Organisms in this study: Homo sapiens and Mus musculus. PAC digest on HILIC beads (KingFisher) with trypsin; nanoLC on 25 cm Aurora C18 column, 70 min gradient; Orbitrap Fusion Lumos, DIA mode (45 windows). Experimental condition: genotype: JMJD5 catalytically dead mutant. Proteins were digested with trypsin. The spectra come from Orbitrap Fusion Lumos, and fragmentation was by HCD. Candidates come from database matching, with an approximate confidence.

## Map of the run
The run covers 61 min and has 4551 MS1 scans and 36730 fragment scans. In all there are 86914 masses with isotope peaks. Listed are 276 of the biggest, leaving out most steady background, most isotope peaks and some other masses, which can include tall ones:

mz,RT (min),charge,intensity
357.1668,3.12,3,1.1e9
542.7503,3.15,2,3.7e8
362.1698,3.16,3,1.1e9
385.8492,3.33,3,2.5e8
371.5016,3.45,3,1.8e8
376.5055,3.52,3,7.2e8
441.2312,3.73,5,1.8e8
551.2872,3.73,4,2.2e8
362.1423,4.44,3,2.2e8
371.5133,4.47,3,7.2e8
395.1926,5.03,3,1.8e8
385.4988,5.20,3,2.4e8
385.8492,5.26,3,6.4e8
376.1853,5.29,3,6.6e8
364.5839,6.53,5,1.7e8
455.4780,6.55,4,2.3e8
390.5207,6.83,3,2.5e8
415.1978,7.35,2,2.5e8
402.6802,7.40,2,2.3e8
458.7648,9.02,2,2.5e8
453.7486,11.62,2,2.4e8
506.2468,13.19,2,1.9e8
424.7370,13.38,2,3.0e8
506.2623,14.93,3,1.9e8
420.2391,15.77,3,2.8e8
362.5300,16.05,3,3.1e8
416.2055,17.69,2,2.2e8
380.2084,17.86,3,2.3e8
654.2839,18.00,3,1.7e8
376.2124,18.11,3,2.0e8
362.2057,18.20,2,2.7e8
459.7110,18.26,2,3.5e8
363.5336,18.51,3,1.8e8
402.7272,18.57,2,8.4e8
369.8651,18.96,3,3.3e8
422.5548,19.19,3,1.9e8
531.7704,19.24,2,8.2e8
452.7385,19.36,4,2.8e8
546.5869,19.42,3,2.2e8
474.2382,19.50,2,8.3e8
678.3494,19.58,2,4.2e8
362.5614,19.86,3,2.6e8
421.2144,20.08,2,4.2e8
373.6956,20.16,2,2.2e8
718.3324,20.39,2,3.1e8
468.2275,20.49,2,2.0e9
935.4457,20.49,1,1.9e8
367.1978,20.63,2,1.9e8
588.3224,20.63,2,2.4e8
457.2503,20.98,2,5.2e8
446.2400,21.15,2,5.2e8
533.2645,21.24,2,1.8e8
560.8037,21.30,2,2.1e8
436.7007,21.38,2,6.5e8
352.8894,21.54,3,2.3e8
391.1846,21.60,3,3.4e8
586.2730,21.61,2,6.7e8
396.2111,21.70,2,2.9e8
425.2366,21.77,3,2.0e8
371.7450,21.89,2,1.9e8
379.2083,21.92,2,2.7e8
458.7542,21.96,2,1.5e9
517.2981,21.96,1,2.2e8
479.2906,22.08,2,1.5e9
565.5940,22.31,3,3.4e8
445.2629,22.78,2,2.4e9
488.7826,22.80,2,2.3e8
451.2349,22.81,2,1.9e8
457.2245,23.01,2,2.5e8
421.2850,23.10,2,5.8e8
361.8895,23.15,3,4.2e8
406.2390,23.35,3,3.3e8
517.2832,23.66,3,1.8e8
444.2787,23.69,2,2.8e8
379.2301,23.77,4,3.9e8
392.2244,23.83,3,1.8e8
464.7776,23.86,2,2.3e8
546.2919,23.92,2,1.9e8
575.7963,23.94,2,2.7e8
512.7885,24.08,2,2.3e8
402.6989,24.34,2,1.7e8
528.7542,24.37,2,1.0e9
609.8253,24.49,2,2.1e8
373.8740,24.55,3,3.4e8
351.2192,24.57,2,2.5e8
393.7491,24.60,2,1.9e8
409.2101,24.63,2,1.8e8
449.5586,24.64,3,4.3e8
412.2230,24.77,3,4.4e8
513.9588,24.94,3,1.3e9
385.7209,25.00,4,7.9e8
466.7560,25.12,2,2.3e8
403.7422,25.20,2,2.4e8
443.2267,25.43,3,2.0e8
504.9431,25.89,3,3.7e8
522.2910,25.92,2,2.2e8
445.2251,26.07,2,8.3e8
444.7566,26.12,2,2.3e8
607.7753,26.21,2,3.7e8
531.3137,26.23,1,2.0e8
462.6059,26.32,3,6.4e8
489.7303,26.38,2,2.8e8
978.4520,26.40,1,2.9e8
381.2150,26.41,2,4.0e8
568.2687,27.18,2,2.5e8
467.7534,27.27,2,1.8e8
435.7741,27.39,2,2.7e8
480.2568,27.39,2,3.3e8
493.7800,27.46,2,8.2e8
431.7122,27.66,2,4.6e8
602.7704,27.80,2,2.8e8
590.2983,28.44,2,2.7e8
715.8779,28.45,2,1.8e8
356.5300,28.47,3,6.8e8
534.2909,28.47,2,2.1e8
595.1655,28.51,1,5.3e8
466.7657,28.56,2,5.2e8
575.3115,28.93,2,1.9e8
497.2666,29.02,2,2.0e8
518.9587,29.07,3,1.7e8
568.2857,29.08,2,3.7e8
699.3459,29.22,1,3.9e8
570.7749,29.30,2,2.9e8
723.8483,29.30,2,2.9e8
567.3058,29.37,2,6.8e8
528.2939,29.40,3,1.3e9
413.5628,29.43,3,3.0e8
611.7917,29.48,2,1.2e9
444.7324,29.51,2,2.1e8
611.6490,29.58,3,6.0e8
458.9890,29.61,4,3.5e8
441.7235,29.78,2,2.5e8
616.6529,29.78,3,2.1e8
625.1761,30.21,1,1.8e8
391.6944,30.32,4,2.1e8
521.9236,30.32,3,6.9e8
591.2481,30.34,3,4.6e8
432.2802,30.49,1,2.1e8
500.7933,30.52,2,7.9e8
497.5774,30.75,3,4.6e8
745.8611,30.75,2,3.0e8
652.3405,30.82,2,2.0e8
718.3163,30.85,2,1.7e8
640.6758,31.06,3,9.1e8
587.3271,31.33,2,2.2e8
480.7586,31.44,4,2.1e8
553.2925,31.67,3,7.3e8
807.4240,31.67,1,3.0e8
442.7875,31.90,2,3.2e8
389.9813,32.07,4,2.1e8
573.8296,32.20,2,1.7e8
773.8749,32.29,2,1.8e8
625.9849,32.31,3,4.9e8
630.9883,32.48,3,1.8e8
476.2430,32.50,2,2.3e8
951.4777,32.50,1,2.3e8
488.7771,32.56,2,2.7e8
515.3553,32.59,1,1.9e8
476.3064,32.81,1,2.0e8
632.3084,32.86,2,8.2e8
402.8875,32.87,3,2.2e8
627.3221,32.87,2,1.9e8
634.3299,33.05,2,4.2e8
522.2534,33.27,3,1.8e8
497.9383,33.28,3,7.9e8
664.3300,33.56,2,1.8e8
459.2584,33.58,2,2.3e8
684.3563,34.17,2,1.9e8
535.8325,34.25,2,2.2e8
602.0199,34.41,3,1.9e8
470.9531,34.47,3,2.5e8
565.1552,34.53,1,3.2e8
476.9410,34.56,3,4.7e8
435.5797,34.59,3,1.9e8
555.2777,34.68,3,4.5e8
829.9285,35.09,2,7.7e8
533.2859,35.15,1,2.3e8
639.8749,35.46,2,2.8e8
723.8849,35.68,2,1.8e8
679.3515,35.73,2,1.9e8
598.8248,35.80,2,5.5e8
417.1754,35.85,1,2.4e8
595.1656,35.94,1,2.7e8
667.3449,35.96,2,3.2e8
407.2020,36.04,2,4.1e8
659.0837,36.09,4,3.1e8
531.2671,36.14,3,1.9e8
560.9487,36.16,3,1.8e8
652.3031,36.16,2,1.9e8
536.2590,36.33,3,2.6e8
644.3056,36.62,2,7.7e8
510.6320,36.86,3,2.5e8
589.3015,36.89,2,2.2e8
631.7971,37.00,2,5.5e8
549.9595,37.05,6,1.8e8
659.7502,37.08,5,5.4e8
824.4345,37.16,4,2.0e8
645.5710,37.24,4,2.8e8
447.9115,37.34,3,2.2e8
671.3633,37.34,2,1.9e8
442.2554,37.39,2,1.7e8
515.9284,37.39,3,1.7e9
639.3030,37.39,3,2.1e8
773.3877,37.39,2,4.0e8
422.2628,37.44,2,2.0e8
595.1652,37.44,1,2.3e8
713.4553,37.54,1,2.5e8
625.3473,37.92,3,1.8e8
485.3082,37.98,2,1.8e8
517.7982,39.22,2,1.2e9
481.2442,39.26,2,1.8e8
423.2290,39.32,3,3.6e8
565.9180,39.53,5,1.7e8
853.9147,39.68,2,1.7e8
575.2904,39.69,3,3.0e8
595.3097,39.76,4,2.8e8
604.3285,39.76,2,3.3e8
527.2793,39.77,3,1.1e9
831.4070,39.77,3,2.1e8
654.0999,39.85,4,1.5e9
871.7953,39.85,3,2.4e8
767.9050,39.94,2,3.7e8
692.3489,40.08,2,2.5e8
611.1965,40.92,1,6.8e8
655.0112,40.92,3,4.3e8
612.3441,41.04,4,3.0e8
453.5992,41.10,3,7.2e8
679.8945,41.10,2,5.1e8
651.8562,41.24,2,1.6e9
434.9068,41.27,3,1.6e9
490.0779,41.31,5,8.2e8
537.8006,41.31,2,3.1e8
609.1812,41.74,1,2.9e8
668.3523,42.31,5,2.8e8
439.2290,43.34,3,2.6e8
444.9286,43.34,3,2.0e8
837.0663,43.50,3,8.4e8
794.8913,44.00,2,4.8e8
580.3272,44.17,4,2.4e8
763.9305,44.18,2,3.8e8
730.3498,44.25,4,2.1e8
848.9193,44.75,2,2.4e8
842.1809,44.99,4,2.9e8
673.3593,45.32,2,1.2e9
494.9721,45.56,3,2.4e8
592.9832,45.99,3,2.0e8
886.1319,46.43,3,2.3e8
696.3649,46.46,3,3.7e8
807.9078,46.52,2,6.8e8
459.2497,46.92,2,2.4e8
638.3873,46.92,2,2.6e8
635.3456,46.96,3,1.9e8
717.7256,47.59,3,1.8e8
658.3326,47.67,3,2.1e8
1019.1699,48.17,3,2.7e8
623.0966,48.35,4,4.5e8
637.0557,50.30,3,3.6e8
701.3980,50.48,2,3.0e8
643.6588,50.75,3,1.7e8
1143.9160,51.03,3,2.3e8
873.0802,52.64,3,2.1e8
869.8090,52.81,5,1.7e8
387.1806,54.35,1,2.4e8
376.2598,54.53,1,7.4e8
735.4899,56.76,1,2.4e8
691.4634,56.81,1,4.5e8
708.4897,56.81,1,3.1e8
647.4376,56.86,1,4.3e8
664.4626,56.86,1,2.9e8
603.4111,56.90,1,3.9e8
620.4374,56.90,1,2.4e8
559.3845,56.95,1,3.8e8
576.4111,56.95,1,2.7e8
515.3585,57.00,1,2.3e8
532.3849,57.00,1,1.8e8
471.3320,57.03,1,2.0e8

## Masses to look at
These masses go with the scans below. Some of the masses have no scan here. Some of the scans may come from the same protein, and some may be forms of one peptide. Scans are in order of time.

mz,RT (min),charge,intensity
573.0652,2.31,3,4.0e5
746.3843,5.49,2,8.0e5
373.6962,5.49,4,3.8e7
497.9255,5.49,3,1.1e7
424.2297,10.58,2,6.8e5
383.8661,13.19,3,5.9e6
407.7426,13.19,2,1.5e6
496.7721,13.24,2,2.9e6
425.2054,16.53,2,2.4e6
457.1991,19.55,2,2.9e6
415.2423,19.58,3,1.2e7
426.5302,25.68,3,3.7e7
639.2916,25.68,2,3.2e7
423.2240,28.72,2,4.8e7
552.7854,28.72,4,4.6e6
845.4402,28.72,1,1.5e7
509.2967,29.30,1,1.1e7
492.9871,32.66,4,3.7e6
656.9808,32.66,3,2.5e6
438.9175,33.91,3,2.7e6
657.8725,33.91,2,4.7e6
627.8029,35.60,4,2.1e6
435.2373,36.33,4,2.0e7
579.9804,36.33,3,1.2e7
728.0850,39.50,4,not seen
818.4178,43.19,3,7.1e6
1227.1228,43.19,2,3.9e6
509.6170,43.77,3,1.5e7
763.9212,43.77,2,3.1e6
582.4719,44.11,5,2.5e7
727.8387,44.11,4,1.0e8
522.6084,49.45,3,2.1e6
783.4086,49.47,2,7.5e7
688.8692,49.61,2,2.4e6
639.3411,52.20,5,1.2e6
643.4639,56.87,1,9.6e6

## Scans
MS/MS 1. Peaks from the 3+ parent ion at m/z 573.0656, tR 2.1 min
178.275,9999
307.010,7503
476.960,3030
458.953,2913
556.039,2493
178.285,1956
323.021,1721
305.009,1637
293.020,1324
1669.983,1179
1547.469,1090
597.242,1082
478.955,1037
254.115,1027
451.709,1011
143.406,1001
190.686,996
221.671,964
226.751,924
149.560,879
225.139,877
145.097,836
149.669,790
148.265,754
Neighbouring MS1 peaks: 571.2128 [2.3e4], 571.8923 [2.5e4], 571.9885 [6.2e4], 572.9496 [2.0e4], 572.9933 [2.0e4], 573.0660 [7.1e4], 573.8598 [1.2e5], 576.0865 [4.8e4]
Sequence: unidentified

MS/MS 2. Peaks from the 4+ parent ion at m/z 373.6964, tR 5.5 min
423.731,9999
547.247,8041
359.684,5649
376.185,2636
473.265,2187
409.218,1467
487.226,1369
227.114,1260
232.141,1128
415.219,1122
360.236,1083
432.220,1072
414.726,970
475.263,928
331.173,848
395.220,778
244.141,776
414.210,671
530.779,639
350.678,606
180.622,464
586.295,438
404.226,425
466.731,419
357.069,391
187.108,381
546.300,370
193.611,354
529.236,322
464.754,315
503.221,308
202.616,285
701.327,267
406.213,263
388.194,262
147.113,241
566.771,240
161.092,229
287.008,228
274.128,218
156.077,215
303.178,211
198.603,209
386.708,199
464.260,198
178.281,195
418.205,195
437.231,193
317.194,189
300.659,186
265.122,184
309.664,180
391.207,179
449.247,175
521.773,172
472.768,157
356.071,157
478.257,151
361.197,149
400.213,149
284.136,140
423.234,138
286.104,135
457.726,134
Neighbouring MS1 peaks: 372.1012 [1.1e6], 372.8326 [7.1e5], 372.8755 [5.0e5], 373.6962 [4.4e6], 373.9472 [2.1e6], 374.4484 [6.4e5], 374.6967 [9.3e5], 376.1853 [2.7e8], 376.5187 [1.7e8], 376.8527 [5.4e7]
Sequence: SRSTDVGSRADGRK
Chance of being right: 0.99
Alternative assignments: n/a
Fragment annotation: 147.11 -> y(1), 180.62 -> y(3)^2, 227.11 -> b(2)-NH3, 244.14 -> b(2), 265.12 -> b(5)-H2O^2, 274.13 -> b(5)^2, 303.18 -> a(3), 331.17 -> b(3), 360.24 -> y(3), 386.71 -> y(7)-NH3^2, 395.22 -> y(7)^2, 404.23 -> a(4), 414.21 -> b(4)-H2O, 414.73 -> y(8)-H2O^2, 415.22 -> y(8)-NH3^2, 423.73 -> y(8)^2, 432.22 -> b(4), 464.26 -> y(9)-H2O^2, 464.75 -> y(9)-NH3^2, 473.27 -> y(9)^2, 475.26 -> y(4), 521.77 -> y(10)-H2O^2, 529.24 -> b(5)-H2O, 530.78 -> y(10)^2, 546.30 -> y(5), 547.25 -> b(5), 566.77 -> b(11)^2

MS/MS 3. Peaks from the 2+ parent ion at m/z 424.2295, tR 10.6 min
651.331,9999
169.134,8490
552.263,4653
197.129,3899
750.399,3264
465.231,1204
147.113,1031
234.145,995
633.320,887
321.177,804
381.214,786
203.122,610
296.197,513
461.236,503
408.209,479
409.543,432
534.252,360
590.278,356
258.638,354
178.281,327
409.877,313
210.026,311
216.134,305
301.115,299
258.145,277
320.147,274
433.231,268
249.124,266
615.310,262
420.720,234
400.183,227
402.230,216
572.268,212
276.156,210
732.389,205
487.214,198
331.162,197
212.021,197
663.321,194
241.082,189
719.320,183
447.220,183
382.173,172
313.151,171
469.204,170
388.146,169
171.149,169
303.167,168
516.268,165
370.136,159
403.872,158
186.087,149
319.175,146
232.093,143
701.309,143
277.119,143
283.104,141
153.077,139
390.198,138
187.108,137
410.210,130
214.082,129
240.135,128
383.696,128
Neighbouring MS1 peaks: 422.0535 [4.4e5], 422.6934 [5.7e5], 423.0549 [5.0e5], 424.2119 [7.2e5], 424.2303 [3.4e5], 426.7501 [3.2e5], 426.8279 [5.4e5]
Sequence: PVVSGSSSK
Chance of being right: 0.99
Alternative assignments: n/a
Fragment annotation: 147.11 -> y(1), 169.13 -> a(2), 187.11 -> int VS, 197.13 -> b(2), 214.08 -> int SGS-H2O, 216.13 -> y(2)-H2O, 232.09 -> int SGS, 234.15 -> y(2), 296.20 -> b(3), 303.17 -> y(3)-H2O, 321.18 -> y(3), 331.16 -> int VSGS, 390.20 -> y(4)-H2O, 408.21 -> y(4), 447.22 -> y(5)-H2O, 465.23 -> y(5), 534.25 -> y(6)-H2O, 552.26 -> y(6), 633.32 -> y(7)-H2O, 651.33 -> y(7), 732.39 -> y(8)-H2O, 750.40 -> y(8)

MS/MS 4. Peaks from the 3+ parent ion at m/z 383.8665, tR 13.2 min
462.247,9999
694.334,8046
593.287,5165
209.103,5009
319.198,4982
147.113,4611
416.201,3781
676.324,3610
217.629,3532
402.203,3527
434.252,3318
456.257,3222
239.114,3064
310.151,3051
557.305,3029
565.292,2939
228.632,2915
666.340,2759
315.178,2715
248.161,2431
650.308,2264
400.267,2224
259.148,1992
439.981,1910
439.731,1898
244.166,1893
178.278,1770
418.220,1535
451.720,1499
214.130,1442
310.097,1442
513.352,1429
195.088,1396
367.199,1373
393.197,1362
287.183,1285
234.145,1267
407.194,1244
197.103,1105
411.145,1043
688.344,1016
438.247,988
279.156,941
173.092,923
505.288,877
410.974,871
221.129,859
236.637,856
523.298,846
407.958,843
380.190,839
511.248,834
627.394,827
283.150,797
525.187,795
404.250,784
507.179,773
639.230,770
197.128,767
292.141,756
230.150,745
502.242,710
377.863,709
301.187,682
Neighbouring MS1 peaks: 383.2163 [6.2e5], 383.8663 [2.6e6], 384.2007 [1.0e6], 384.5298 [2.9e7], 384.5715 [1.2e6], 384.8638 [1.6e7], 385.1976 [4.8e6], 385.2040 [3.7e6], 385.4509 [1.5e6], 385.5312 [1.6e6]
Sequence: GRTFMTHATK
Chance of being right: 0.99
Alternative assignments: n/a
Fragment annotation: 147.11 -> y(1), 173.09 -> int AT, 197.10 -> b(2)-NH3, 209.10 -> int HA, 214.13 -> b(2), 228.63 -> y(4)^2, 230.15 -> y(2)-H2O, 239.11 -> int TH, 248.16 -> y(2), 279.16 -> y(5)^2, 287.18 -> a(3), 292.14 -> int THA-H2O, 301.19 -> y(3)-H2O, 310.15 -> int THA, 315.18 -> b(3), 319.20 -> y(3), 377.86 -> precursor-H2O^3, 407.19 -> b(7)-H2O^2, 416.20 -> b(7)^2, 434.25 -> a(4), 438.25 -> y(4)-H2O, 451.72 -> b(8)^2, 456.26 -> y(4), 462.25 -> b(4), 502.24 -> b(9)^2, 557.31 -> y(5), 565.29 -> a(5), 593.29 -> b(5), 666.34 -> a(6), 676.32 -> b(6)-H2O, 688.34 -> y(6), 694.33 -> b(6)

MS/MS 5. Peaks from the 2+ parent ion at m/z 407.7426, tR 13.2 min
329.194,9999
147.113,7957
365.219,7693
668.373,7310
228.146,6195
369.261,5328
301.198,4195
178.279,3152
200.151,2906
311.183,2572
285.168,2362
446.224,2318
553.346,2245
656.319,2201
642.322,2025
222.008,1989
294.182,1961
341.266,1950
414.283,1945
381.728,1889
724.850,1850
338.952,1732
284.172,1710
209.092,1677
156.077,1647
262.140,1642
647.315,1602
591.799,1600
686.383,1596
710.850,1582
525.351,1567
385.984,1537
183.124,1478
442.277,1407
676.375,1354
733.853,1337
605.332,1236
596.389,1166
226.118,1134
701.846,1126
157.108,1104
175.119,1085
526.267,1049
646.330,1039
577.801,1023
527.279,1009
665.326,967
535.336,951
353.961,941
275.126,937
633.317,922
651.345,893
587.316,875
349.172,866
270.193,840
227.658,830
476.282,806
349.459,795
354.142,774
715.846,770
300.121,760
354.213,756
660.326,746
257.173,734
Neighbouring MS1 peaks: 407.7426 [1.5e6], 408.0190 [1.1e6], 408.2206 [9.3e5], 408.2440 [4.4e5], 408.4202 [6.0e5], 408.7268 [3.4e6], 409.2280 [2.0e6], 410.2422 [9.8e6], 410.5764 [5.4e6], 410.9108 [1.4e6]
Sequence: RLVPSDK
Chance of being right: 0.95
Alternative assignments: n/a
Fragment annotation: 147.11 -> y(1), 262.14 -> y(2), 270.19 -> b(2), 300.12 -> int PSD, 341.27 -> a(3), 349.17 -> y(3), 369.26 -> b(3), 446.22 -> y(4), 525.35 -> a(5), 527.28 -> y(5)-H2O, 535.34 -> b(5)-H2O, 553.35 -> b(5), 651.35 -> b(6)-NH3, 668.37 -> b(6)

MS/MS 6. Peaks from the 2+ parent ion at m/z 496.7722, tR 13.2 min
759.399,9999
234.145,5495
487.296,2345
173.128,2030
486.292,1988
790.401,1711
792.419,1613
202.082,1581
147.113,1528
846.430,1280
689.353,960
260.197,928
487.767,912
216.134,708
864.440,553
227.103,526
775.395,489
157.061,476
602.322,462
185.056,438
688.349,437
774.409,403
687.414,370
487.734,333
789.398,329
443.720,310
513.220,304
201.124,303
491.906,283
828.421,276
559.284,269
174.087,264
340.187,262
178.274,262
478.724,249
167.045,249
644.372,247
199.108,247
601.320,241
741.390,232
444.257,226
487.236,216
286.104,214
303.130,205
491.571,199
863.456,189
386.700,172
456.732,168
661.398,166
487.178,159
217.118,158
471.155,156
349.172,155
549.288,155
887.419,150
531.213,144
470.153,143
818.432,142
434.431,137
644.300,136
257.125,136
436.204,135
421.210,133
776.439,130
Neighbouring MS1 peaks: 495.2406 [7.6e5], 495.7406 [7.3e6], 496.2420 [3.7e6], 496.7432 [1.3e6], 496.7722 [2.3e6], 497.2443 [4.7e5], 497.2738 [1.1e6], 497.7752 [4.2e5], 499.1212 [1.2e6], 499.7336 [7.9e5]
Sequence: SISRLSDSK
Chance of being right: 0.99
Alternative assignments: n/a
Fragment annotation: 147.11 -> y(1), 173.13 -> a(2), 201.12 -> b(2), 216.13 -> y(2)-H2O, 217.12 -> y(2)-NH3, 234.15 -> y(2), 349.17 -> y(3), 436.20 -> y(4), 444.26 -> b(4), 487.77 -> precursor-H2O^2, 549.29 -> y(5), 644.37 -> b(6), 741.39 -> b(7)-H2O, 759.40 -> b(7), 774.41 -> y(7)-H2O, 775.40 -> y(7)-NH3, 792.42 -> y(7), 818.43 -> a(8), 828.42 -> b(8)-H2O, 846.43 -> b(8)

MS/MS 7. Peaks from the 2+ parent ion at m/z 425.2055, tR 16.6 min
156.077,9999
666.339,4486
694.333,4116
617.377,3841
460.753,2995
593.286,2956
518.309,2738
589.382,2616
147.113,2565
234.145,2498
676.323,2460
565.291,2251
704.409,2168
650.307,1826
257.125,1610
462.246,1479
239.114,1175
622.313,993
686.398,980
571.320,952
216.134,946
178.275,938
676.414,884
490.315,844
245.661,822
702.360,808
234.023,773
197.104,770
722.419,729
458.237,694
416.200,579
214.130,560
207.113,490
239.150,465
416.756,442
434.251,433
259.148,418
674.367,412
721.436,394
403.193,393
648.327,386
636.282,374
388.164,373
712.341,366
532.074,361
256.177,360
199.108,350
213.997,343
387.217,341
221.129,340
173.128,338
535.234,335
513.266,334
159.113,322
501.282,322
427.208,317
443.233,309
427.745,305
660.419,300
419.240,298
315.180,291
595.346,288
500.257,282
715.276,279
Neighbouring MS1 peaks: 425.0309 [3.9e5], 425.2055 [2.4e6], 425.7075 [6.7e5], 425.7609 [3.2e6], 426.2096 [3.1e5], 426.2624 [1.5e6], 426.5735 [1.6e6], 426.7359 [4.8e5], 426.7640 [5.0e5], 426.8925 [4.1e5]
Against scan 4, the neutral mass is about 300.18 Da lighter. Shared peaks include that scan's b(2), b(3), b(4), b(5) and b(6). Shifted by that mass: that scan's y(4) to 156.08 (y(1) here), y(5) to 257.13 (y(2) here), y(6) to 388.16 (y(3) here).
Sequence: GRTFMTH
Chance of being right: 0.98
Alternative assignments: n/a
Fragment annotation: 156.08 -> y(1), 197.10 -> b(2)-NH3, 214.13 -> b(2), 239.11 -> y(2)-H2O, 257.13 -> y(2), 315.18 -> b(3), 388.16 -> y(3), 416.20 -> precursor-H2O^2, 434.25 -> a(4), 462.25 -> b(4), 535.23 -> y(4), 565.29 -> a(5), 593.29 -> b(5), 636.28 -> y(5), 666.34 -> a(6), 676.32 -> b(6)-H2O, 694.33 -> b(6)

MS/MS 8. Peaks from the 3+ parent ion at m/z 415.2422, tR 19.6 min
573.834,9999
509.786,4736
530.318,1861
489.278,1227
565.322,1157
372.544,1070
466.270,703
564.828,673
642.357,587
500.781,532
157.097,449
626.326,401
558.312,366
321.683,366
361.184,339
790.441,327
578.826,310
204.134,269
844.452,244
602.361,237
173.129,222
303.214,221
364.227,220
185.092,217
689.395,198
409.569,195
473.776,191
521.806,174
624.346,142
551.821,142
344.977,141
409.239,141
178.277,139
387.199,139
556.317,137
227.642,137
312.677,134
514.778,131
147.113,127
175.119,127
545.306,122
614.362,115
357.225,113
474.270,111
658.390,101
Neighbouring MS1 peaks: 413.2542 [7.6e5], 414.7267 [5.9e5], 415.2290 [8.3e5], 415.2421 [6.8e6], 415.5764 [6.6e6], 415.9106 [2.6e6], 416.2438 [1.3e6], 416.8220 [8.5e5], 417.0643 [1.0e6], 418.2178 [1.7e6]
Sequence: PSLRTSIGERK
Chance of being right: 0.90
Alternative assignments: n/a
Fragment annotation: 147.11 -> y(1), 157.10 -> a(2), 185.09 -> b(2), 227.64 -> b(4)^2, 303.21 -> y(2), 312.68 -> b(6)-H2O^2, 321.68 -> b(6)^2, 357.23 -> int SLR, 409.24 -> precursor-H2O^3, 409.57 -> precursor-NH3^3, 473.78 -> y(8)^2, 489.28 -> y(4), 521.81 -> y(9)-NH3^2, 530.32 -> y(9)^2, 564.83 -> y(10)-H2O^2, 565.32 -> y(10)-NH3^2, 573.83 -> y(10)^2, 602.36 -> y(5), 614.36 -> a(6), 624.35 -> b(6)-H2O, 642.36 -> b(6), 689.40 -> y(6), 790.44 -> y(7)

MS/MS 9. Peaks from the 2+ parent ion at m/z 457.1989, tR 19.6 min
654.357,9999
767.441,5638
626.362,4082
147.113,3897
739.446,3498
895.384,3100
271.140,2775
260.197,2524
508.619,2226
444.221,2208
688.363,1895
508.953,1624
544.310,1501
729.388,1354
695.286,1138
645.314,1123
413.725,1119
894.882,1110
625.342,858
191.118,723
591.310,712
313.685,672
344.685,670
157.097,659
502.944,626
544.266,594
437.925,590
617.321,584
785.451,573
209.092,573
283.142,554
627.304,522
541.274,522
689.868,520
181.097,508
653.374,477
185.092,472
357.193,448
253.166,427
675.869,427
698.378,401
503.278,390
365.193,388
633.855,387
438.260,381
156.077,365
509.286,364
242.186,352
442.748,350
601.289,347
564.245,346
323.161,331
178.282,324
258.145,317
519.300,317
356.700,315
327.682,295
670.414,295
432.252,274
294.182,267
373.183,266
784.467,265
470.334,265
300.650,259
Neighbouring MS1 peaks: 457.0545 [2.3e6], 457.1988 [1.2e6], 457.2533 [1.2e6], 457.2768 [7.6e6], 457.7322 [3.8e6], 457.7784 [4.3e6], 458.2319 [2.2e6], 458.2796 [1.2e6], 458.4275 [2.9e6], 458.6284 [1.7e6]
Sequence: AFMEC(cam)QK
Chance of being right: 0.90
Alternative assignments: n/a
Fragment annotation: 147.11 -> y(1), 191.12 -> a(2), 258.15 -> y(2)-NH3, 564.25 -> y(4), 695.29 -> y(5)
Apparently also in the isolation window: SREAPILK (2+), giving 260.20 -> y(2), 373.18 -> b(3), 444.22 -> b(4), 470.33 -> y(4), 541.27 -> b(5), 654.36 -> b(6), 670.41 -> y(6), 767.44 -> b(7)

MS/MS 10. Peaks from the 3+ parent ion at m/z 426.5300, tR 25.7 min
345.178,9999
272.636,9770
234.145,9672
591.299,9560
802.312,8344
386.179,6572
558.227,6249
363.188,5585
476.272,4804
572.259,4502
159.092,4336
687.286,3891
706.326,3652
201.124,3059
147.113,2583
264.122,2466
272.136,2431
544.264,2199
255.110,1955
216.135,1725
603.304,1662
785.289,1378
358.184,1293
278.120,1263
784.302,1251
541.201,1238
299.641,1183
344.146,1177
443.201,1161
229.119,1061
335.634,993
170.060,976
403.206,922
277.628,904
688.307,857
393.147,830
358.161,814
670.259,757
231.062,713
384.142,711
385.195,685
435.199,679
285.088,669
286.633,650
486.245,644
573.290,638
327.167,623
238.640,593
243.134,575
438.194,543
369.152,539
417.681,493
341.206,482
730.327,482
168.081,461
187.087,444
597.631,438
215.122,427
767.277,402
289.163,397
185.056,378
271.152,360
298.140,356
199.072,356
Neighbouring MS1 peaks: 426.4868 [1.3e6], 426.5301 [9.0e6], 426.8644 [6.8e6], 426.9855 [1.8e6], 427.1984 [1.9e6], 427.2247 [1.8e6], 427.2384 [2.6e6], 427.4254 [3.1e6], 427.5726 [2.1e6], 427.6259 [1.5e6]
Sequence: DRNWDDIESK
Chance of being right: 0.99
Alternative assignments: n/a
Fragment annotation: 147.11 -> y(1), 159.09 -> immonium W, 201.12 -> int DI-CO, 216.14 -> y(2)-H2O, 229.12 -> int DI, 231.06 -> int DD, 234.15 -> y(2), 238.64 -> y(4)^2, 243.13 -> int IE, 255.11 -> b(2)-NH3, 271.15 -> int RN, 272.14 -> b(2), 277.63 -> b(4)-H2O^2, 278.12 -> b(4)-NH3^2, 286.63 -> b(4)^2, 298.14 -> y(7)^3, 335.63 -> b(5)-NH3^2, 344.15 -> b(5)^2, 345.18 -> y(3)-H2O, 358.16 -> int DIE, 358.18 -> a(3), 363.19 -> y(3), 369.15 -> b(3)-NH3, 386.18 -> b(3), 393.15 -> b(6)-NH3^2, 438.19 -> y(7)-NH3^2, 476.27 -> y(4), 544.26 -> a(4), 572.26 -> b(4), 573.29 -> y(5)-H2O, 591.30 -> y(5), 670.26 -> b(5)-NH3, 687.29 -> b(5), 706.33 -> y(6), 784.30 -> b(6)-H2O, 785.29 -> b(6)-NH3, 802.31 -> b(6)

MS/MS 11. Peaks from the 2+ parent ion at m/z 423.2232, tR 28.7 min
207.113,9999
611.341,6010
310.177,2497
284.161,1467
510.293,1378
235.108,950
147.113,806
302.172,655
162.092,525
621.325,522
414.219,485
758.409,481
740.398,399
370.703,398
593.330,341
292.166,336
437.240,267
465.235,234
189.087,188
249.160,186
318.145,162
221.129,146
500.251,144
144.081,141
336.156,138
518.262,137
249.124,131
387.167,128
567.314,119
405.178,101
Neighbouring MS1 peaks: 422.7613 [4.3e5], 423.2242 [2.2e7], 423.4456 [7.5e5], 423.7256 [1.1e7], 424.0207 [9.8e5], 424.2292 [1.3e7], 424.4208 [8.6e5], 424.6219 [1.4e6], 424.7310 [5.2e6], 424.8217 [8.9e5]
Sequence: SFTSLYK
Chance of being right: 0.99
Alternative assignments: n/a
Fragment annotation: 147.11 -> y(1), 189.09 -> int TS, 207.11 -> a(2), 221.13 -> int FT-CO, 235.11 -> b(2), 249.12 -> int FT, 284.16 -> int TSL-H2O, 292.17 -> y(2)-H2O, 302.17 -> int TSL, 310.18 -> y(2), 318.15 -> b(3)-H2O, 336.16 -> b(3), 370.70 -> y(6)-H2O^2, 405.18 -> b(4)-H2O, 414.22 -> precursor-H2O^2, 465.24 -> int TSLY, 510.29 -> y(4), 518.26 -> b(5)-H2O, 593.33 -> y(5)-H2O, 611.34 -> y(5), 740.40 -> y(6)-H2O, 758.41 -> y(6)

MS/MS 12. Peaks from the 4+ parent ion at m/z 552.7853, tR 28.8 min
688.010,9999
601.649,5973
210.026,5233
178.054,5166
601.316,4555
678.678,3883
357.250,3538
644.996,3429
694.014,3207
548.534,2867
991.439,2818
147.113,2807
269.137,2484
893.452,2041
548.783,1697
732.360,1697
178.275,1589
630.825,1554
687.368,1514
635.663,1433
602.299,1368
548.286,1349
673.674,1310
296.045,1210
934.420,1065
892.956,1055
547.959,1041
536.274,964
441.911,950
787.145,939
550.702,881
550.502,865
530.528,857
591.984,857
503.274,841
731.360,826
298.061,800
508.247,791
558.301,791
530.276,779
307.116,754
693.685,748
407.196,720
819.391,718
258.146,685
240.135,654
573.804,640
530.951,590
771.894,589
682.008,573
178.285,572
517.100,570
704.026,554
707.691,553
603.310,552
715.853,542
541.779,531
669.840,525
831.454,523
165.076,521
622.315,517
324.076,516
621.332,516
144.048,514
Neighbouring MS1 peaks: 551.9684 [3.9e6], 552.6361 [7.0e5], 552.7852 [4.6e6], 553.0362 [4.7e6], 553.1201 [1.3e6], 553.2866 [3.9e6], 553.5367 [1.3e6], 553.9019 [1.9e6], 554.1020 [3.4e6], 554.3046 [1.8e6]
Sequence: ATQRQERFADRSLLEMEK
Chance of being right: 0.90
Alternative assignments: n/a
Fragment annotation: 147.11 -> y(1), 258.15 -> y(2)-H2O, 407.20 -> y(3), 503.27 -> y(8)^2, 536.27 -> b(9)-NH3^2, 548.29 -> precursor-H2O^4, 548.53 -> precursor-NH3^4, 548.78 -> precursor-NH3^4 M+1, 558.30 -> b(14)^3, 601.32 -> b(15)^3, 601.65 -> b(15)^3 M+1, 602.30 -> b(10)^2, 645.00 -> b(16)^3, 669.84 -> y(11)^2, 688.01 -> b(17)^3, 771.89 -> b(13)-NH3^2, 892.96 -> b(15)-NH3^2, 893.45 -> b(15)-NH3^2 M+1

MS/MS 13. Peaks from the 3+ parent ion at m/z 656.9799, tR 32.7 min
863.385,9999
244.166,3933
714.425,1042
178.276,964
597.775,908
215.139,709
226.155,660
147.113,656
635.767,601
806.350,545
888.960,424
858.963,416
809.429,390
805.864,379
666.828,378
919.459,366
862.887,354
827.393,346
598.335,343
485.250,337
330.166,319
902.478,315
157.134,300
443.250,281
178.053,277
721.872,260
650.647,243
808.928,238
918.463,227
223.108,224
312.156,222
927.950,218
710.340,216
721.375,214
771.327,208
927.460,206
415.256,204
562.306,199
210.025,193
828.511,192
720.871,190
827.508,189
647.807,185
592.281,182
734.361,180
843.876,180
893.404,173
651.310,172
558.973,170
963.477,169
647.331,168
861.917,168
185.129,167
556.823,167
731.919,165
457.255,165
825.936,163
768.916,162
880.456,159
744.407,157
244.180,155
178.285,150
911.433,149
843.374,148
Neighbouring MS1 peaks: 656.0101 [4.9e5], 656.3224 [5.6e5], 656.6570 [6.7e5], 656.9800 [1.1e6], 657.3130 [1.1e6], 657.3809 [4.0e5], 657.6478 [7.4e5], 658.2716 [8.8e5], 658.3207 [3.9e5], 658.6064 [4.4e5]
Sequence: ALVGDFMNRRGDYDDPK
Chance of being right: 0.90
Alternative assignments: n/a
Fragment annotation: 147.11 -> y(1), 157.13 -> a(2), 185.13 -> b(2), 226.16 -> y(2)-H2O, 244.17 -> y(2), 651.31 -> precursor-NH3^3, 666.83 -> b(12)^2, 734.36 -> b(7), 806.35 -> y(13)-NH3^2, 843.37 -> y(14)^2, 843.88 -> y(14)^2 M+1, 863.39 -> b(15)^2

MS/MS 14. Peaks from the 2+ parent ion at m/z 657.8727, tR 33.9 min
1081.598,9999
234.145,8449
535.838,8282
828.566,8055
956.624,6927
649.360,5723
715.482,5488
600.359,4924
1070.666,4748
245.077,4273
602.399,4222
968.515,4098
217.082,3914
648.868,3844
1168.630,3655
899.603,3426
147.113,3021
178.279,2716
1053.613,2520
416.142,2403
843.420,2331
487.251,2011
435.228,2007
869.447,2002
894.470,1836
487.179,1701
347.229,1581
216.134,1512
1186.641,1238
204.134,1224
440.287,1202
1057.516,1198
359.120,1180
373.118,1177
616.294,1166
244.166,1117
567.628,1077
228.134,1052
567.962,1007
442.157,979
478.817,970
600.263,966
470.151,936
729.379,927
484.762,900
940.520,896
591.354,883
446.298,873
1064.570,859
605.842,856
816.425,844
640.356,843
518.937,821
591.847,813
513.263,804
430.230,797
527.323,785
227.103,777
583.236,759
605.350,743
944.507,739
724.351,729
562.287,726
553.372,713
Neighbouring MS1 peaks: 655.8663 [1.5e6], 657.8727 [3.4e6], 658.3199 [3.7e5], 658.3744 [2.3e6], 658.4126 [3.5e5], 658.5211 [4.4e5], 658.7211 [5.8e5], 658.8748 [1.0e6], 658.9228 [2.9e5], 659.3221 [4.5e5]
Sequence: DENGALIRVISK
Chance of being right: 0.99
Alternative assignments: n/a
Fragment annotation: 147.11 -> y(1), 216.13 -> y(2)-H2O, 217.08 -> a(2), 234.15 -> y(2), 245.08 -> b(2), 347.23 -> y(3), 359.12 -> b(3), 416.14 -> b(4), 435.23 -> b(8)^2, 446.30 -> y(4), 470.15 -> b(5)-NH3, 478.82 -> y(9)^2, 484.76 -> b(9)^2, 487.18 -> b(5), 527.32 -> y(10)-NH3^2, 535.84 -> y(10)^2, 583.24 -> b(6)-NH3, 591.35 -> y(11)-H2O^2, 591.85 -> y(11)-NH3^2, 600.26 -> b(6), 600.36 -> y(11)^2, 602.40 -> y(5), 648.87 -> precursor-H2O^2, 649.36 -> precursor-NH3^2, 715.48 -> y(6), 828.57 -> y(7), 869.45 -> b(8), 899.60 -> y(8), 940.52 -> a(9), 956.62 -> y(9), 968.52 -> b(9), 1064.57 -> b(10)-NH3, 1070.67 -> y(10), 1081.60 -> b(10), 1168.63 -> b(11)

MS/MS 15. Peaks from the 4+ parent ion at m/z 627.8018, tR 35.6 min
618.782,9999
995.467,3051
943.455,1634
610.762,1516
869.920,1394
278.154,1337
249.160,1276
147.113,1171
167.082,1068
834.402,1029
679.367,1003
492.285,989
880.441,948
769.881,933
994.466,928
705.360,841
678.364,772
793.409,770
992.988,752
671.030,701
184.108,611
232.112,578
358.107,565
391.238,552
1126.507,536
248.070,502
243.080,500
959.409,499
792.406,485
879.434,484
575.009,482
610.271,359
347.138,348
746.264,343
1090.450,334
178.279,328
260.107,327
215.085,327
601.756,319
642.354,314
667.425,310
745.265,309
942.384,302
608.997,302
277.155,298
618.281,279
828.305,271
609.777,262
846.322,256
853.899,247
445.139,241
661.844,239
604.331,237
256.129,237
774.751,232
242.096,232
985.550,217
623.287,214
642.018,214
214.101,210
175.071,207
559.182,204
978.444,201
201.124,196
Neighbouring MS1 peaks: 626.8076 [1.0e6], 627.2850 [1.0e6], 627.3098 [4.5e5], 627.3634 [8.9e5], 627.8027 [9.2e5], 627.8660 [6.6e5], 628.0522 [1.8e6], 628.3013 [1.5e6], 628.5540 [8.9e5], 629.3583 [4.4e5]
Sequence: YISC(cam)VFAEESDLSRQYQREK
Chance of being right: 0.99
Alternative assignments: n/a
Fragment annotation: 147.11 -> y(1), 249.16 -> a(2), 277.16 -> b(2), 347.14 -> int SC(cam)V, 604.33 -> y(9)^2, 623.29 -> b(5), 661.84 -> y(10)^2, 705.36 -> y(11)^2, 769.88 -> y(12)^2, 834.40 -> y(13)^2, 869.92 -> y(14)^2, 943.46 -> y(15)^2, 992.99 -> y(16)^2
Apparently also in the isolation window: QMDSNWTLMK (2+), giving 260.11 -> b(2), 278.15 -> y(2), 391.24 -> y(3), 492.29 -> y(4), 678.36 -> y(5), 792.41 -> y(6), 879.43 -> y(7), 994.47 -> y(8)

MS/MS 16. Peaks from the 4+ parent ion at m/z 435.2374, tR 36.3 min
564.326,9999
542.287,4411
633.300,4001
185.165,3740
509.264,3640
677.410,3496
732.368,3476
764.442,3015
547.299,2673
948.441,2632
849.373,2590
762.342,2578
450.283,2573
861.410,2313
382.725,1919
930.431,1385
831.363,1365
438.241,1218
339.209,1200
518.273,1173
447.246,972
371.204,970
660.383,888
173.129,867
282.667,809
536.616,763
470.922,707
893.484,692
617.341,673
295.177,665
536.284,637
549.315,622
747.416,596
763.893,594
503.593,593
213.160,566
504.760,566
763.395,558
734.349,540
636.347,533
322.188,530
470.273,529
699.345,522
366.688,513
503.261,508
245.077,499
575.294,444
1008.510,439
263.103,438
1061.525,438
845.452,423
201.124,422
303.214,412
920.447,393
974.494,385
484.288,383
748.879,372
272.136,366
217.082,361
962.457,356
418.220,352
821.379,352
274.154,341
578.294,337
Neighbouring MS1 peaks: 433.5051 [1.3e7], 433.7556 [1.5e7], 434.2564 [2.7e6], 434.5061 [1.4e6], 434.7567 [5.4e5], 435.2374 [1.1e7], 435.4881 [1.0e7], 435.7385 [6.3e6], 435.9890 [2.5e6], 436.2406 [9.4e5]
Sequence: LVDRVFDESLNFRK
Chance of being right: 0.99
Alternative assignments: n/a
Fragment annotation: 173.13 -> int SL-CO, 185.17 -> a(2), 201.12 -> int SL, 213.16 -> b(2), 217.08 -> int ES, 245.08 -> int DE, 263.10 -> int FD, 272.14 -> int DR, 274.15 -> y(4)-NH3^2, 282.67 -> y(4)^2, 303.21 -> y(2), 339.21 -> y(5)^2, 371.20 -> int VDR, 382.73 -> y(6)^2, 418.22 -> int NFR, 438.24 -> y(7)-H2O^2, 447.25 -> y(7)^2, 450.28 -> y(3), 470.27 -> int VDRV, 470.92 -> y(11)^3, 484.29 -> b(4), 504.76 -> y(8)^2, 509.26 -> y(12)^3, 518.27 -> int DRVF, 542.29 -> y(13)^3, 547.30 -> y(4)-NH3, 564.33 -> y(4), 578.29 -> y(9)^2, 660.38 -> y(5)-NH3, 677.41 -> y(5), 747.42 -> y(6)-NH3, 763.40 -> y(12)^2, 763.89 -> y(12)^2 M+1, 764.44 -> y(6), 845.45 -> b(7), 893.48 -> y(7), 974.49 -> b(8), 1008.51 -> y(8), 1061.53 -> b(9)

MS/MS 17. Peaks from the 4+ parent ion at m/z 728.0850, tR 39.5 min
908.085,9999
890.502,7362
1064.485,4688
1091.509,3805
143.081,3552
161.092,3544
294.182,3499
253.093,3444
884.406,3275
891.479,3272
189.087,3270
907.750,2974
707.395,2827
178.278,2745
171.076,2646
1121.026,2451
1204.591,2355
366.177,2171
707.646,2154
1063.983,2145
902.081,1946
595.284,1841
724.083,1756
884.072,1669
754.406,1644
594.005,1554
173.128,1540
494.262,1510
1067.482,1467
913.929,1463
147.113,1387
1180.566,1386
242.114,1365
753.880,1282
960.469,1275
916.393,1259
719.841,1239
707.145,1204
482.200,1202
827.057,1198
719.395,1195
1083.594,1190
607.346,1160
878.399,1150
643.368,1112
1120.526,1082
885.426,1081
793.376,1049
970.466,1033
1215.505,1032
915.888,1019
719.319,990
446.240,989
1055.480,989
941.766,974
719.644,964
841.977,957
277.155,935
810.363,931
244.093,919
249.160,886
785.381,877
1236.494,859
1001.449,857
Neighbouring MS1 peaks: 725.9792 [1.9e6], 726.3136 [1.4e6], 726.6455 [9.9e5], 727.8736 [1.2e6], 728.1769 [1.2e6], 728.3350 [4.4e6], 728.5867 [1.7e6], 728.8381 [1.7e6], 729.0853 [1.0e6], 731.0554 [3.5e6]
Sequence: STAGDTHLGGEDFDNRMVN(deam)HFIAEFK
Chance of being right: 0.50
Alternative assignments: STAGDTHLGGEDFDN(deam)RMVNHFIAEFK (0.35); anything else (0.15)
Positional isomers that this scan does not fully resolve.
Fragment annotation for the first candidate: 147.11 -> y(1), 161.09 -> a(2), 171.08 -> b(2)-H2O, 189.09 -> b(2), 242.11 -> b(3)-H2O, 244.09 -> int AGD, 277.16 -> y(2)-NH3, 294.18 -> y(2), 446.24 -> y(7)^2, 494.26 -> y(4), 607.35 -> y(5), 753.88 -> y(12)^2, 884.07 -> y(23)^3, 884.41 -> y(23)^3 M+1, 891.48 -> y(7), 907.75 -> y(24)^3, 1055.48 -> y(18)-NH3^2, 1063.98 -> y(18)^2, 1064.49 -> y(18)^2 M+1, 1120.53 -> y(19)^2, 1121.03 -> y(19)^2 M+1

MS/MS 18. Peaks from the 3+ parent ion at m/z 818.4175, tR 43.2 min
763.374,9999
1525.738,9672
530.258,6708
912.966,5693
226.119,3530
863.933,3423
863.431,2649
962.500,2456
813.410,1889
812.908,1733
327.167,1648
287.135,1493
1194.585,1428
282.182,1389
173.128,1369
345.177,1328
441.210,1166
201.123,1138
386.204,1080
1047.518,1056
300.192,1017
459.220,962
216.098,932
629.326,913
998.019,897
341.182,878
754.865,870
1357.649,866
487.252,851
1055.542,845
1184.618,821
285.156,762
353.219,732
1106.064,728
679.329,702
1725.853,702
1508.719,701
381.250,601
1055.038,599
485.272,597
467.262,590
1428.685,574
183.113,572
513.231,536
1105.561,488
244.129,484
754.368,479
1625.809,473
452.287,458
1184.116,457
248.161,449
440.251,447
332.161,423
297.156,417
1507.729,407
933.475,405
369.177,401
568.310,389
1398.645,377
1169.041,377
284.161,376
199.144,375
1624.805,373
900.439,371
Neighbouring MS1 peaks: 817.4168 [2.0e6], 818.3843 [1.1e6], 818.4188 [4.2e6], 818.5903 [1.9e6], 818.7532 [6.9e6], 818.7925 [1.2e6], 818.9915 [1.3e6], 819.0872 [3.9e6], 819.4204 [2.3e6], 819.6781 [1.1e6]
Sequence: (carb)-TVTNAVVTVPAYFNDSQRQATK
Chance of being right: 0.90
Alternative assignments: n/a
Fragment annotation: 173.13 -> int VT-CO, 183.11 -> int VT-H2O, 199.14 -> int VV, 201.12 -> int VT, 216.10 -> int TN, 226.12 -> b(2)-H2O, 244.13 -> b(2), 248.16 -> y(2), 282.18 -> int VVT-H2O, 285.16 -> int NAV, 287.14 -> int TNA, 300.19 -> int VVT, 327.17 -> b(3)-H2O, 332.16 -> int PAY, 345.18 -> b(3), 386.20 -> int VTNA, 441.21 -> b(4)-H2O, 459.22 -> b(4), 513.23 -> b(5)-NH3, 530.26 -> b(5), 629.33 -> b(6), 679.33 -> y(11)^2, 754.37 -> y(13)-H2O^2, 754.87 -> y(13)-NH3^2, 763.37 -> y(13)^2, 812.91 -> y(14)^2, 813.41 -> y(14)^2 M+1, 863.43 -> y(15)^2, 863.93 -> y(15)^2 M+1, 912.97 -> y(16)^2, 933.48 -> y(8), 962.50 -> y(17)^2, 998.02 -> y(18)^2, 1047.52 -> y(9), 1055.04 -> y(19)^2, 1055.54 -> y(19)^2 M+1, 1105.56 -> y(20)^2, 1106.06 -> y(20)^2 M+1, 1194.59 -> y(10), 1357.65 -> y(11), 1428.69 -> y(12), 1507.73 -> y(13)-H2O, 1508.72 -> y(13)-NH3, 1525.74 -> y(13), 1624.81 -> y(14), 1625.81 -> y(14) M+1, 1725.85 -> y(15)

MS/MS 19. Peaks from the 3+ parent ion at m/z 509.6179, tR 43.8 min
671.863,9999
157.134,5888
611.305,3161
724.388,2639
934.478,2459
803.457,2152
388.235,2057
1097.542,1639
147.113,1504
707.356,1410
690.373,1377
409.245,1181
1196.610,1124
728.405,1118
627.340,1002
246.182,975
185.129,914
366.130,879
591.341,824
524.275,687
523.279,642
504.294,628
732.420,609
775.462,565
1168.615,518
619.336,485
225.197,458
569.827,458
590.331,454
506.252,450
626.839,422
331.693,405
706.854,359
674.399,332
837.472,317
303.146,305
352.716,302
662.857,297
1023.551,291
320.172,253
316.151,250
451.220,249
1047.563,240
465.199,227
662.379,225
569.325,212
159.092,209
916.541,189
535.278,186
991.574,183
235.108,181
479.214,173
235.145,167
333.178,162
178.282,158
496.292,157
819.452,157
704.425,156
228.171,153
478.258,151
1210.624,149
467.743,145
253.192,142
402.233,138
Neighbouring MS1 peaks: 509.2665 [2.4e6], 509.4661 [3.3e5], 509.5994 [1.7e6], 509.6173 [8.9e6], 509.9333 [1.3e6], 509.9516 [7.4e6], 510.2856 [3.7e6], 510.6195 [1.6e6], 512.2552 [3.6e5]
Sequence: AIYRWLLSDYVK
Chance of being right: 0.99
Alternative assignments: n/a
Fragment annotation: 147.11 -> y(1), 157.13 -> a(2), 159.09 -> immonium W, 185.13 -> b(2), 228.17 -> y(2)-H2O, 246.18 -> y(2), 316.15 -> int LSD, 320.17 -> int YR, 366.13 -> int SDY, 402.23 -> b(6)^2, 409.25 -> y(3), 465.20 -> int SDYV, 479.21 -> int LSDY, 504.29 -> b(4), 506.25 -> int YRW, 524.28 -> y(4), 590.33 -> y(9)^2, 611.31 -> y(5), 619.34 -> int IYRW, 662.38 -> a(5), 662.86 -> y(10)-H2O^2, 671.86 -> y(10)^2, 690.37 -> b(5), 707.36 -> y(6)-NH3, 724.39 -> y(6), 728.41 -> y(11)^2, 775.46 -> a(6), 803.46 -> b(6), 837.47 -> y(7), 916.54 -> b(7), 1023.55 -> y(8)

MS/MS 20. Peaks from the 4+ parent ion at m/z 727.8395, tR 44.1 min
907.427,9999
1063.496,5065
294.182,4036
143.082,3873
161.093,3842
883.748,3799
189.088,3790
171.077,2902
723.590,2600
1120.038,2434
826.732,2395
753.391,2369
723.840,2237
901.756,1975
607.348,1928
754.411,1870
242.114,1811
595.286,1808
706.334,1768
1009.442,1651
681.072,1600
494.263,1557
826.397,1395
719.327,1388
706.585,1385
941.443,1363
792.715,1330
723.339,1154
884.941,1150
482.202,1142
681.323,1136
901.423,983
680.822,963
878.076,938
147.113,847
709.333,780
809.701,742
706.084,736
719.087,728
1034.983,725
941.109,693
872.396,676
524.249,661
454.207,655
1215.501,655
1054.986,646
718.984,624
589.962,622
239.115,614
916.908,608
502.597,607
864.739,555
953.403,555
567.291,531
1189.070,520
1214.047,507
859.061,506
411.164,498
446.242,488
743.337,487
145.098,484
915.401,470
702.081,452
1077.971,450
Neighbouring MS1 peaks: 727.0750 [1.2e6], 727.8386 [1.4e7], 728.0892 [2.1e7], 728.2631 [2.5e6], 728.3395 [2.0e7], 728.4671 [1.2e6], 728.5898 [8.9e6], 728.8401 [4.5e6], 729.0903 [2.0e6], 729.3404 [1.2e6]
Sequence: STAGDTHLGGEDFDNRMVNHFIAEFK
Chance of being right: 0.99
Alternative assignments: n/a
Fragment annotation: 147.11 -> y(1), 161.09 -> a(2), 171.08 -> b(2)-H2O, 189.09 -> b(2), 239.12 -> int TH, 242.11 -> b(3)-H2O, 294.18 -> y(2), 411.16 -> int GDTH, 446.24 -> y(7)^2, 494.26 -> y(4), 502.60 -> y(12)^3, 589.96 -> y(14)^3, 607.35 -> y(5), 680.82 -> y(24)^4, 681.07 -> y(24)^4 M+1, 681.32 -> y(24)^4 M+2, 706.08 -> y(25)^4, 706.33 -> y(25)^4 M+1, 706.59 -> y(25)^4 M+2, 709.33 -> y(18)^3, 718.98 -> b(20)^3, 723.34 -> precursor-H2O^4, 723.59 -> precursor-NH3^4, 723.84 -> precursor-NH3^4 M+1, 753.39 -> y(12)^2, 754.41 -> y(6), 792.72 -> y(20)^3, 826.40 -> y(21)^3, 826.73 -> y(21)^3 M+1, 864.74 -> y(22)^3, 872.40 -> b(24)^3, 883.75 -> y(23)^3, 907.43 -> y(24)^3, 941.11 -> y(25)^3, 941.44 -> y(25)^3 M+1, 1009.44 -> b(19)^2, 1034.98 -> y(17)^2, 1054.99 -> y(18)-NH3^2, 1063.50 -> y(18)^2, 1077.97 -> b(20)^2, 1120.04 -> y(19)^2

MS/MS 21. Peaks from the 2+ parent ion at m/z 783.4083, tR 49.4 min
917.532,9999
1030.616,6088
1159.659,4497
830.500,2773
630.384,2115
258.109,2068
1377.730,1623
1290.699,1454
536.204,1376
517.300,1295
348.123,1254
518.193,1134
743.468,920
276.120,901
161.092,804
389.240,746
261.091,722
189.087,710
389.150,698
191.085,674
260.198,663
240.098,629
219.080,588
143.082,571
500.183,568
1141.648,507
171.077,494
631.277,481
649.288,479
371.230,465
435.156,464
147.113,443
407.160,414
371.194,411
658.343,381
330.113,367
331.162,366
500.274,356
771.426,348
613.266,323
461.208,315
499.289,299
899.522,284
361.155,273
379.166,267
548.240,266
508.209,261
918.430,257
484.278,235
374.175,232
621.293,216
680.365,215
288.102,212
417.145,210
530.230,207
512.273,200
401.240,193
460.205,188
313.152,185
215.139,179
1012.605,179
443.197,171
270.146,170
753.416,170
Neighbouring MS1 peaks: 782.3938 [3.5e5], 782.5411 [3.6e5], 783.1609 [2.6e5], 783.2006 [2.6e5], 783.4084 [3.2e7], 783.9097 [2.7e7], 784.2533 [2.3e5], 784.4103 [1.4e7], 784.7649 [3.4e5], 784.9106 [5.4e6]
Sequence: TSSMEISSILQELK
Chance of being right: 0.99
Alternative assignments: n/a
Fragment annotation: 147.11 -> y(1), 161.09 -> a(2), 171.08 -> b(2)-H2O, 189.09 -> b(2), 191.09 -> int SM-CO, 219.08 -> int SM, 258.11 -> b(3)-H2O, 260.20 -> y(2), 261.09 -> int ME, 276.12 -> b(3), 330.11 -> int SME-H2O, 348.12 -> int SME, 371.19 -> int LQE, 371.23 -> y(3)-H2O, 374.18 -> int MEI, 379.17 -> a(4), 389.15 -> b(4)-H2O, 389.24 -> y(3), 401.24 -> int ISSI, 407.16 -> b(4), 435.16 -> int SSME, 461.21 -> int SMEI, 484.28 -> int ILQE, 499.29 -> y(4)-H2O, 500.27 -> y(4)-NH3, 508.21 -> a(5), 517.30 -> y(4), 518.19 -> b(5)-H2O, 536.20 -> b(5), 621.29 -> a(6), 630.38 -> y(5), 631.28 -> b(6)-H2O, 649.29 -> b(6), 680.37 -> y(12)-H2O^2, 743.47 -> y(6), 830.50 -> y(7), 899.52 -> y(8)-H2O, 917.53 -> y(8), 918.43 -> b(9)-H2O, 1012.61 -> y(9)-H2O, 1030.62 -> y(9), 1141.65 -> y(10)-H2O, 1159.66 -> y(10), 1290.70 -> y(11), 1377.73 -> y(12)

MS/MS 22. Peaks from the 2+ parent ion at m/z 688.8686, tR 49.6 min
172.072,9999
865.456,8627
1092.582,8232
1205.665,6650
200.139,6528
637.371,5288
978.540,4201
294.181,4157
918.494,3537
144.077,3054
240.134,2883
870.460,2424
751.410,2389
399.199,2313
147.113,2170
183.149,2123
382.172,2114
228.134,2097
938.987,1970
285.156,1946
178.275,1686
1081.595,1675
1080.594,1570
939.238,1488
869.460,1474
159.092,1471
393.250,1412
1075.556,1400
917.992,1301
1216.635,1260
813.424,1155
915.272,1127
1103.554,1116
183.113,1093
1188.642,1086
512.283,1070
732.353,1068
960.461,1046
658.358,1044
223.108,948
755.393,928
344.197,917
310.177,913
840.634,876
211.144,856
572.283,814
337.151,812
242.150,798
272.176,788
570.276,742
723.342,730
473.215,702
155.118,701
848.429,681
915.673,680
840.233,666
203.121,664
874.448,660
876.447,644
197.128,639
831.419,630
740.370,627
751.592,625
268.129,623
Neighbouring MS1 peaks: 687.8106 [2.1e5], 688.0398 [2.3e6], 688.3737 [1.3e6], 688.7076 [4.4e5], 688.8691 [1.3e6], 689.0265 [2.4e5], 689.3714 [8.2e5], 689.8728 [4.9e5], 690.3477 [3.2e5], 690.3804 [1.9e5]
Sequence: (carb)-QININNPFVFK
Chance of being right: 0.85
Alternative assignments: anything else (0.15)
Fragment annotation: 144.08 -> a(1), 147.11 -> y(1), 172.07 -> b(1), 200.14 -> int IN-CO, 228.13 -> int IN, 268.13 -> b(2)-NH3, 285.16 -> b(2), 294.18 -> y(2), 344.20 -> int PFV, 382.17 -> b(3)-NH3, 393.25 -> y(3), 399.20 -> b(3), 473.22 -> int NNPF, 512.28 -> b(4), 637.37 -> y(5), 723.34 -> b(6)-NH3, 740.37 -> b(6), 751.41 -> y(6), 848.43 -> y(7)-NH3, 865.46 -> y(7), 978.54 -> y(8), 1075.56 -> y(9)-NH3, 1092.58 -> y(9), 1188.64 -> y(10)-NH3, 1205.67 -> y(10)

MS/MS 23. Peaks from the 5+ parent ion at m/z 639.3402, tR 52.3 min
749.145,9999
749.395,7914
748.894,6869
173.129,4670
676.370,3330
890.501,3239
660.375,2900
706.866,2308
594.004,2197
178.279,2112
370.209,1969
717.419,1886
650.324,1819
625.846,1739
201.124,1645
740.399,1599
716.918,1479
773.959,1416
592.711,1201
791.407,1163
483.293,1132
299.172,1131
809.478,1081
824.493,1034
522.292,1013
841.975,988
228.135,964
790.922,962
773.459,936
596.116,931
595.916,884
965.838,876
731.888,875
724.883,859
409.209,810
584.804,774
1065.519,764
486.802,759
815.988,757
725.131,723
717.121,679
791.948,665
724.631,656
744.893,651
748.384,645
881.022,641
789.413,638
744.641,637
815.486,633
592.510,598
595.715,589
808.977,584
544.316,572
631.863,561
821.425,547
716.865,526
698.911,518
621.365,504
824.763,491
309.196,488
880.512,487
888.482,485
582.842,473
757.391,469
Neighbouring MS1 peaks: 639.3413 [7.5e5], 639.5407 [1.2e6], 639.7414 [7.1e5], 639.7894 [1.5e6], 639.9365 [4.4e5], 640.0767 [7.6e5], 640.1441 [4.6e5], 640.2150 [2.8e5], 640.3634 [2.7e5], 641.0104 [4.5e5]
Sequence: TVPPVDIVFERDMLTQTYDLIERRGTK
Chance of being right: 0.90
Alternative assignments: n/a
Fragment annotation: 173.13 -> a(2), 201.12 -> b(2), 309.20 -> y(5)^2, 486.80 -> y(8)^2, 544.32 -> y(9)^2, 625.85 -> y(10)^2, 676.37 -> y(11)^2, 731.89 -> y(12)-NH3^2, 740.40 -> y(12)^2, 790.92 -> y(13)^2, 791.41 -> y(19)^3, 965.84 -> y(24)^3

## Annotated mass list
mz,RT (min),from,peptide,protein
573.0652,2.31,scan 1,unknown,-
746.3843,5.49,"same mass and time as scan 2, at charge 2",SRSTDVGSRADGRK,CEP170
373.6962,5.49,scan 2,SRSTDVGSRADGRK,CEP170
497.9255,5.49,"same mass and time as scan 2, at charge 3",SRSTDVGSRADGRK,CEP170
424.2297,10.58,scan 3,PVVSGSSSK,CEP170
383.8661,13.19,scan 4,GRTFMTHATK,CPSF3
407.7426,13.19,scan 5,RLVPSDK,CEP170
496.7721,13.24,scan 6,SISRLSDSK,CEP170
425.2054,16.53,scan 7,GRTFMTH,CPSF3
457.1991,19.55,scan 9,AFMEC(cam)QK,GTF3C1
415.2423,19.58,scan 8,PSLRTSIGERK,-
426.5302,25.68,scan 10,DRNWDDIESK,CEP170 (or a close relative)
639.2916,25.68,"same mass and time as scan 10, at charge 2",DRNWDDIESK,CEP170 (or a close relative)
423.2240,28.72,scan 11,SFTSLYK,CEP170
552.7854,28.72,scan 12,ATQRQERFADRSLLEMEK,PPP1R12A
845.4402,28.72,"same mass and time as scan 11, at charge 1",SFTSLYK,CEP170
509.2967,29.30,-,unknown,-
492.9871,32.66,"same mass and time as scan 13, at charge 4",ALVGDFMNRRGDYDDPK,GTF3C1
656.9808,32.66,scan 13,ALVGDFMNRRGDYDDPK,GTF3C1
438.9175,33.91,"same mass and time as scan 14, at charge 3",DENGALIRVISK,PPP1R12A (or a close relative)
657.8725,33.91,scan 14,DENGALIRVISK,PPP1R12A (or a close relative)
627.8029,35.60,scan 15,YISC(cam)VFAEESDLSRQYQREK,GTF3C1
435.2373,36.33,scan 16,LVDRVFDESLNFRK,CEP170
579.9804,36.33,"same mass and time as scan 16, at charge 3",LVDRVFDESLNFRK,CEP170
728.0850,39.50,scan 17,STAGDTHLGGEDFDNRMVN(deam)HFIAEFK (site uncertain),HSPA8
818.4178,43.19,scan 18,(carb)-TVTNAVVTVPAYFNDSQRQATK,HSPA8
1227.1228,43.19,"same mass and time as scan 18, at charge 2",(carb)-TVTNAVVTVPAYFNDSQRQATK,HSPA8
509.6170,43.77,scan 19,AIYRWLLSDYVK,CPSF3
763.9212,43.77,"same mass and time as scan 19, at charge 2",AIYRWLLSDYVK,CPSF3
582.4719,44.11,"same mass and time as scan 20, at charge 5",STAGDTHLGGEDFDNRMVNHFIAEFK,HSPA8
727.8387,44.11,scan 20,STAGDTHLGGEDFDNRMVNHFIAEFK,HSPA8
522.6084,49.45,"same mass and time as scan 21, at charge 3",TSSMEISSILQELK,CEP170 (or a close relative)
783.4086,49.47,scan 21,TSSMEISSILQELK,CEP170 (or a close relative)
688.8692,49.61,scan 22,(carb)-QININNPFVFK,CPSF3
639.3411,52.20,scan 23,TVPPVDIVFERDMLTQTYDLIERRGTK,GTF3C1
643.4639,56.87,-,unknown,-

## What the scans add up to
- Scans 2, 3, 5, 6, 10, 11, 16 and 21: 8 peptides of Centrosomal protein of 170 kDa (CEP170, Q5SW79). These scans cover residues 958-964, 994-1007, 1080-1088, 1190-1196, 1205-1213, 1354-1367, 1447-1456 and 1468-1481 of its 1584 residues. 2 of the peptides could also come from a close relative.
- Scans 4, 7, 19 and 22: 4 peptides of Cleavage and polyadenylation specificity factor subunit 3 (CPSF3, Q9UKF6). These scans cover residues 91-112 and 296-306 of its 684 residues.
- Scans 9, 13, 15 and 23: 4 peptides of General transcription factor 3C polypeptide 1 (GTF3C1, Q12789). These scans cover residues 356-382, 428-447, 1345-1361 and 1467-1473 of its 2109 residues.
- Scans 12 and 14: 2 peptides of Protein phosphatase 1 regulatory subunit 12A (PPP1R12A, O14974). These scans cover residues 967-984 and 1016-1027 of its 1030 residues. 1 of the peptides could also come from a close relative.
- Scans 17, 18 and 20: 2 peptides of Heat shock cognate 71 kDa protein (HSPA8, P11142). These scans cover residues 138-159 and 221-246 of its 646 residues.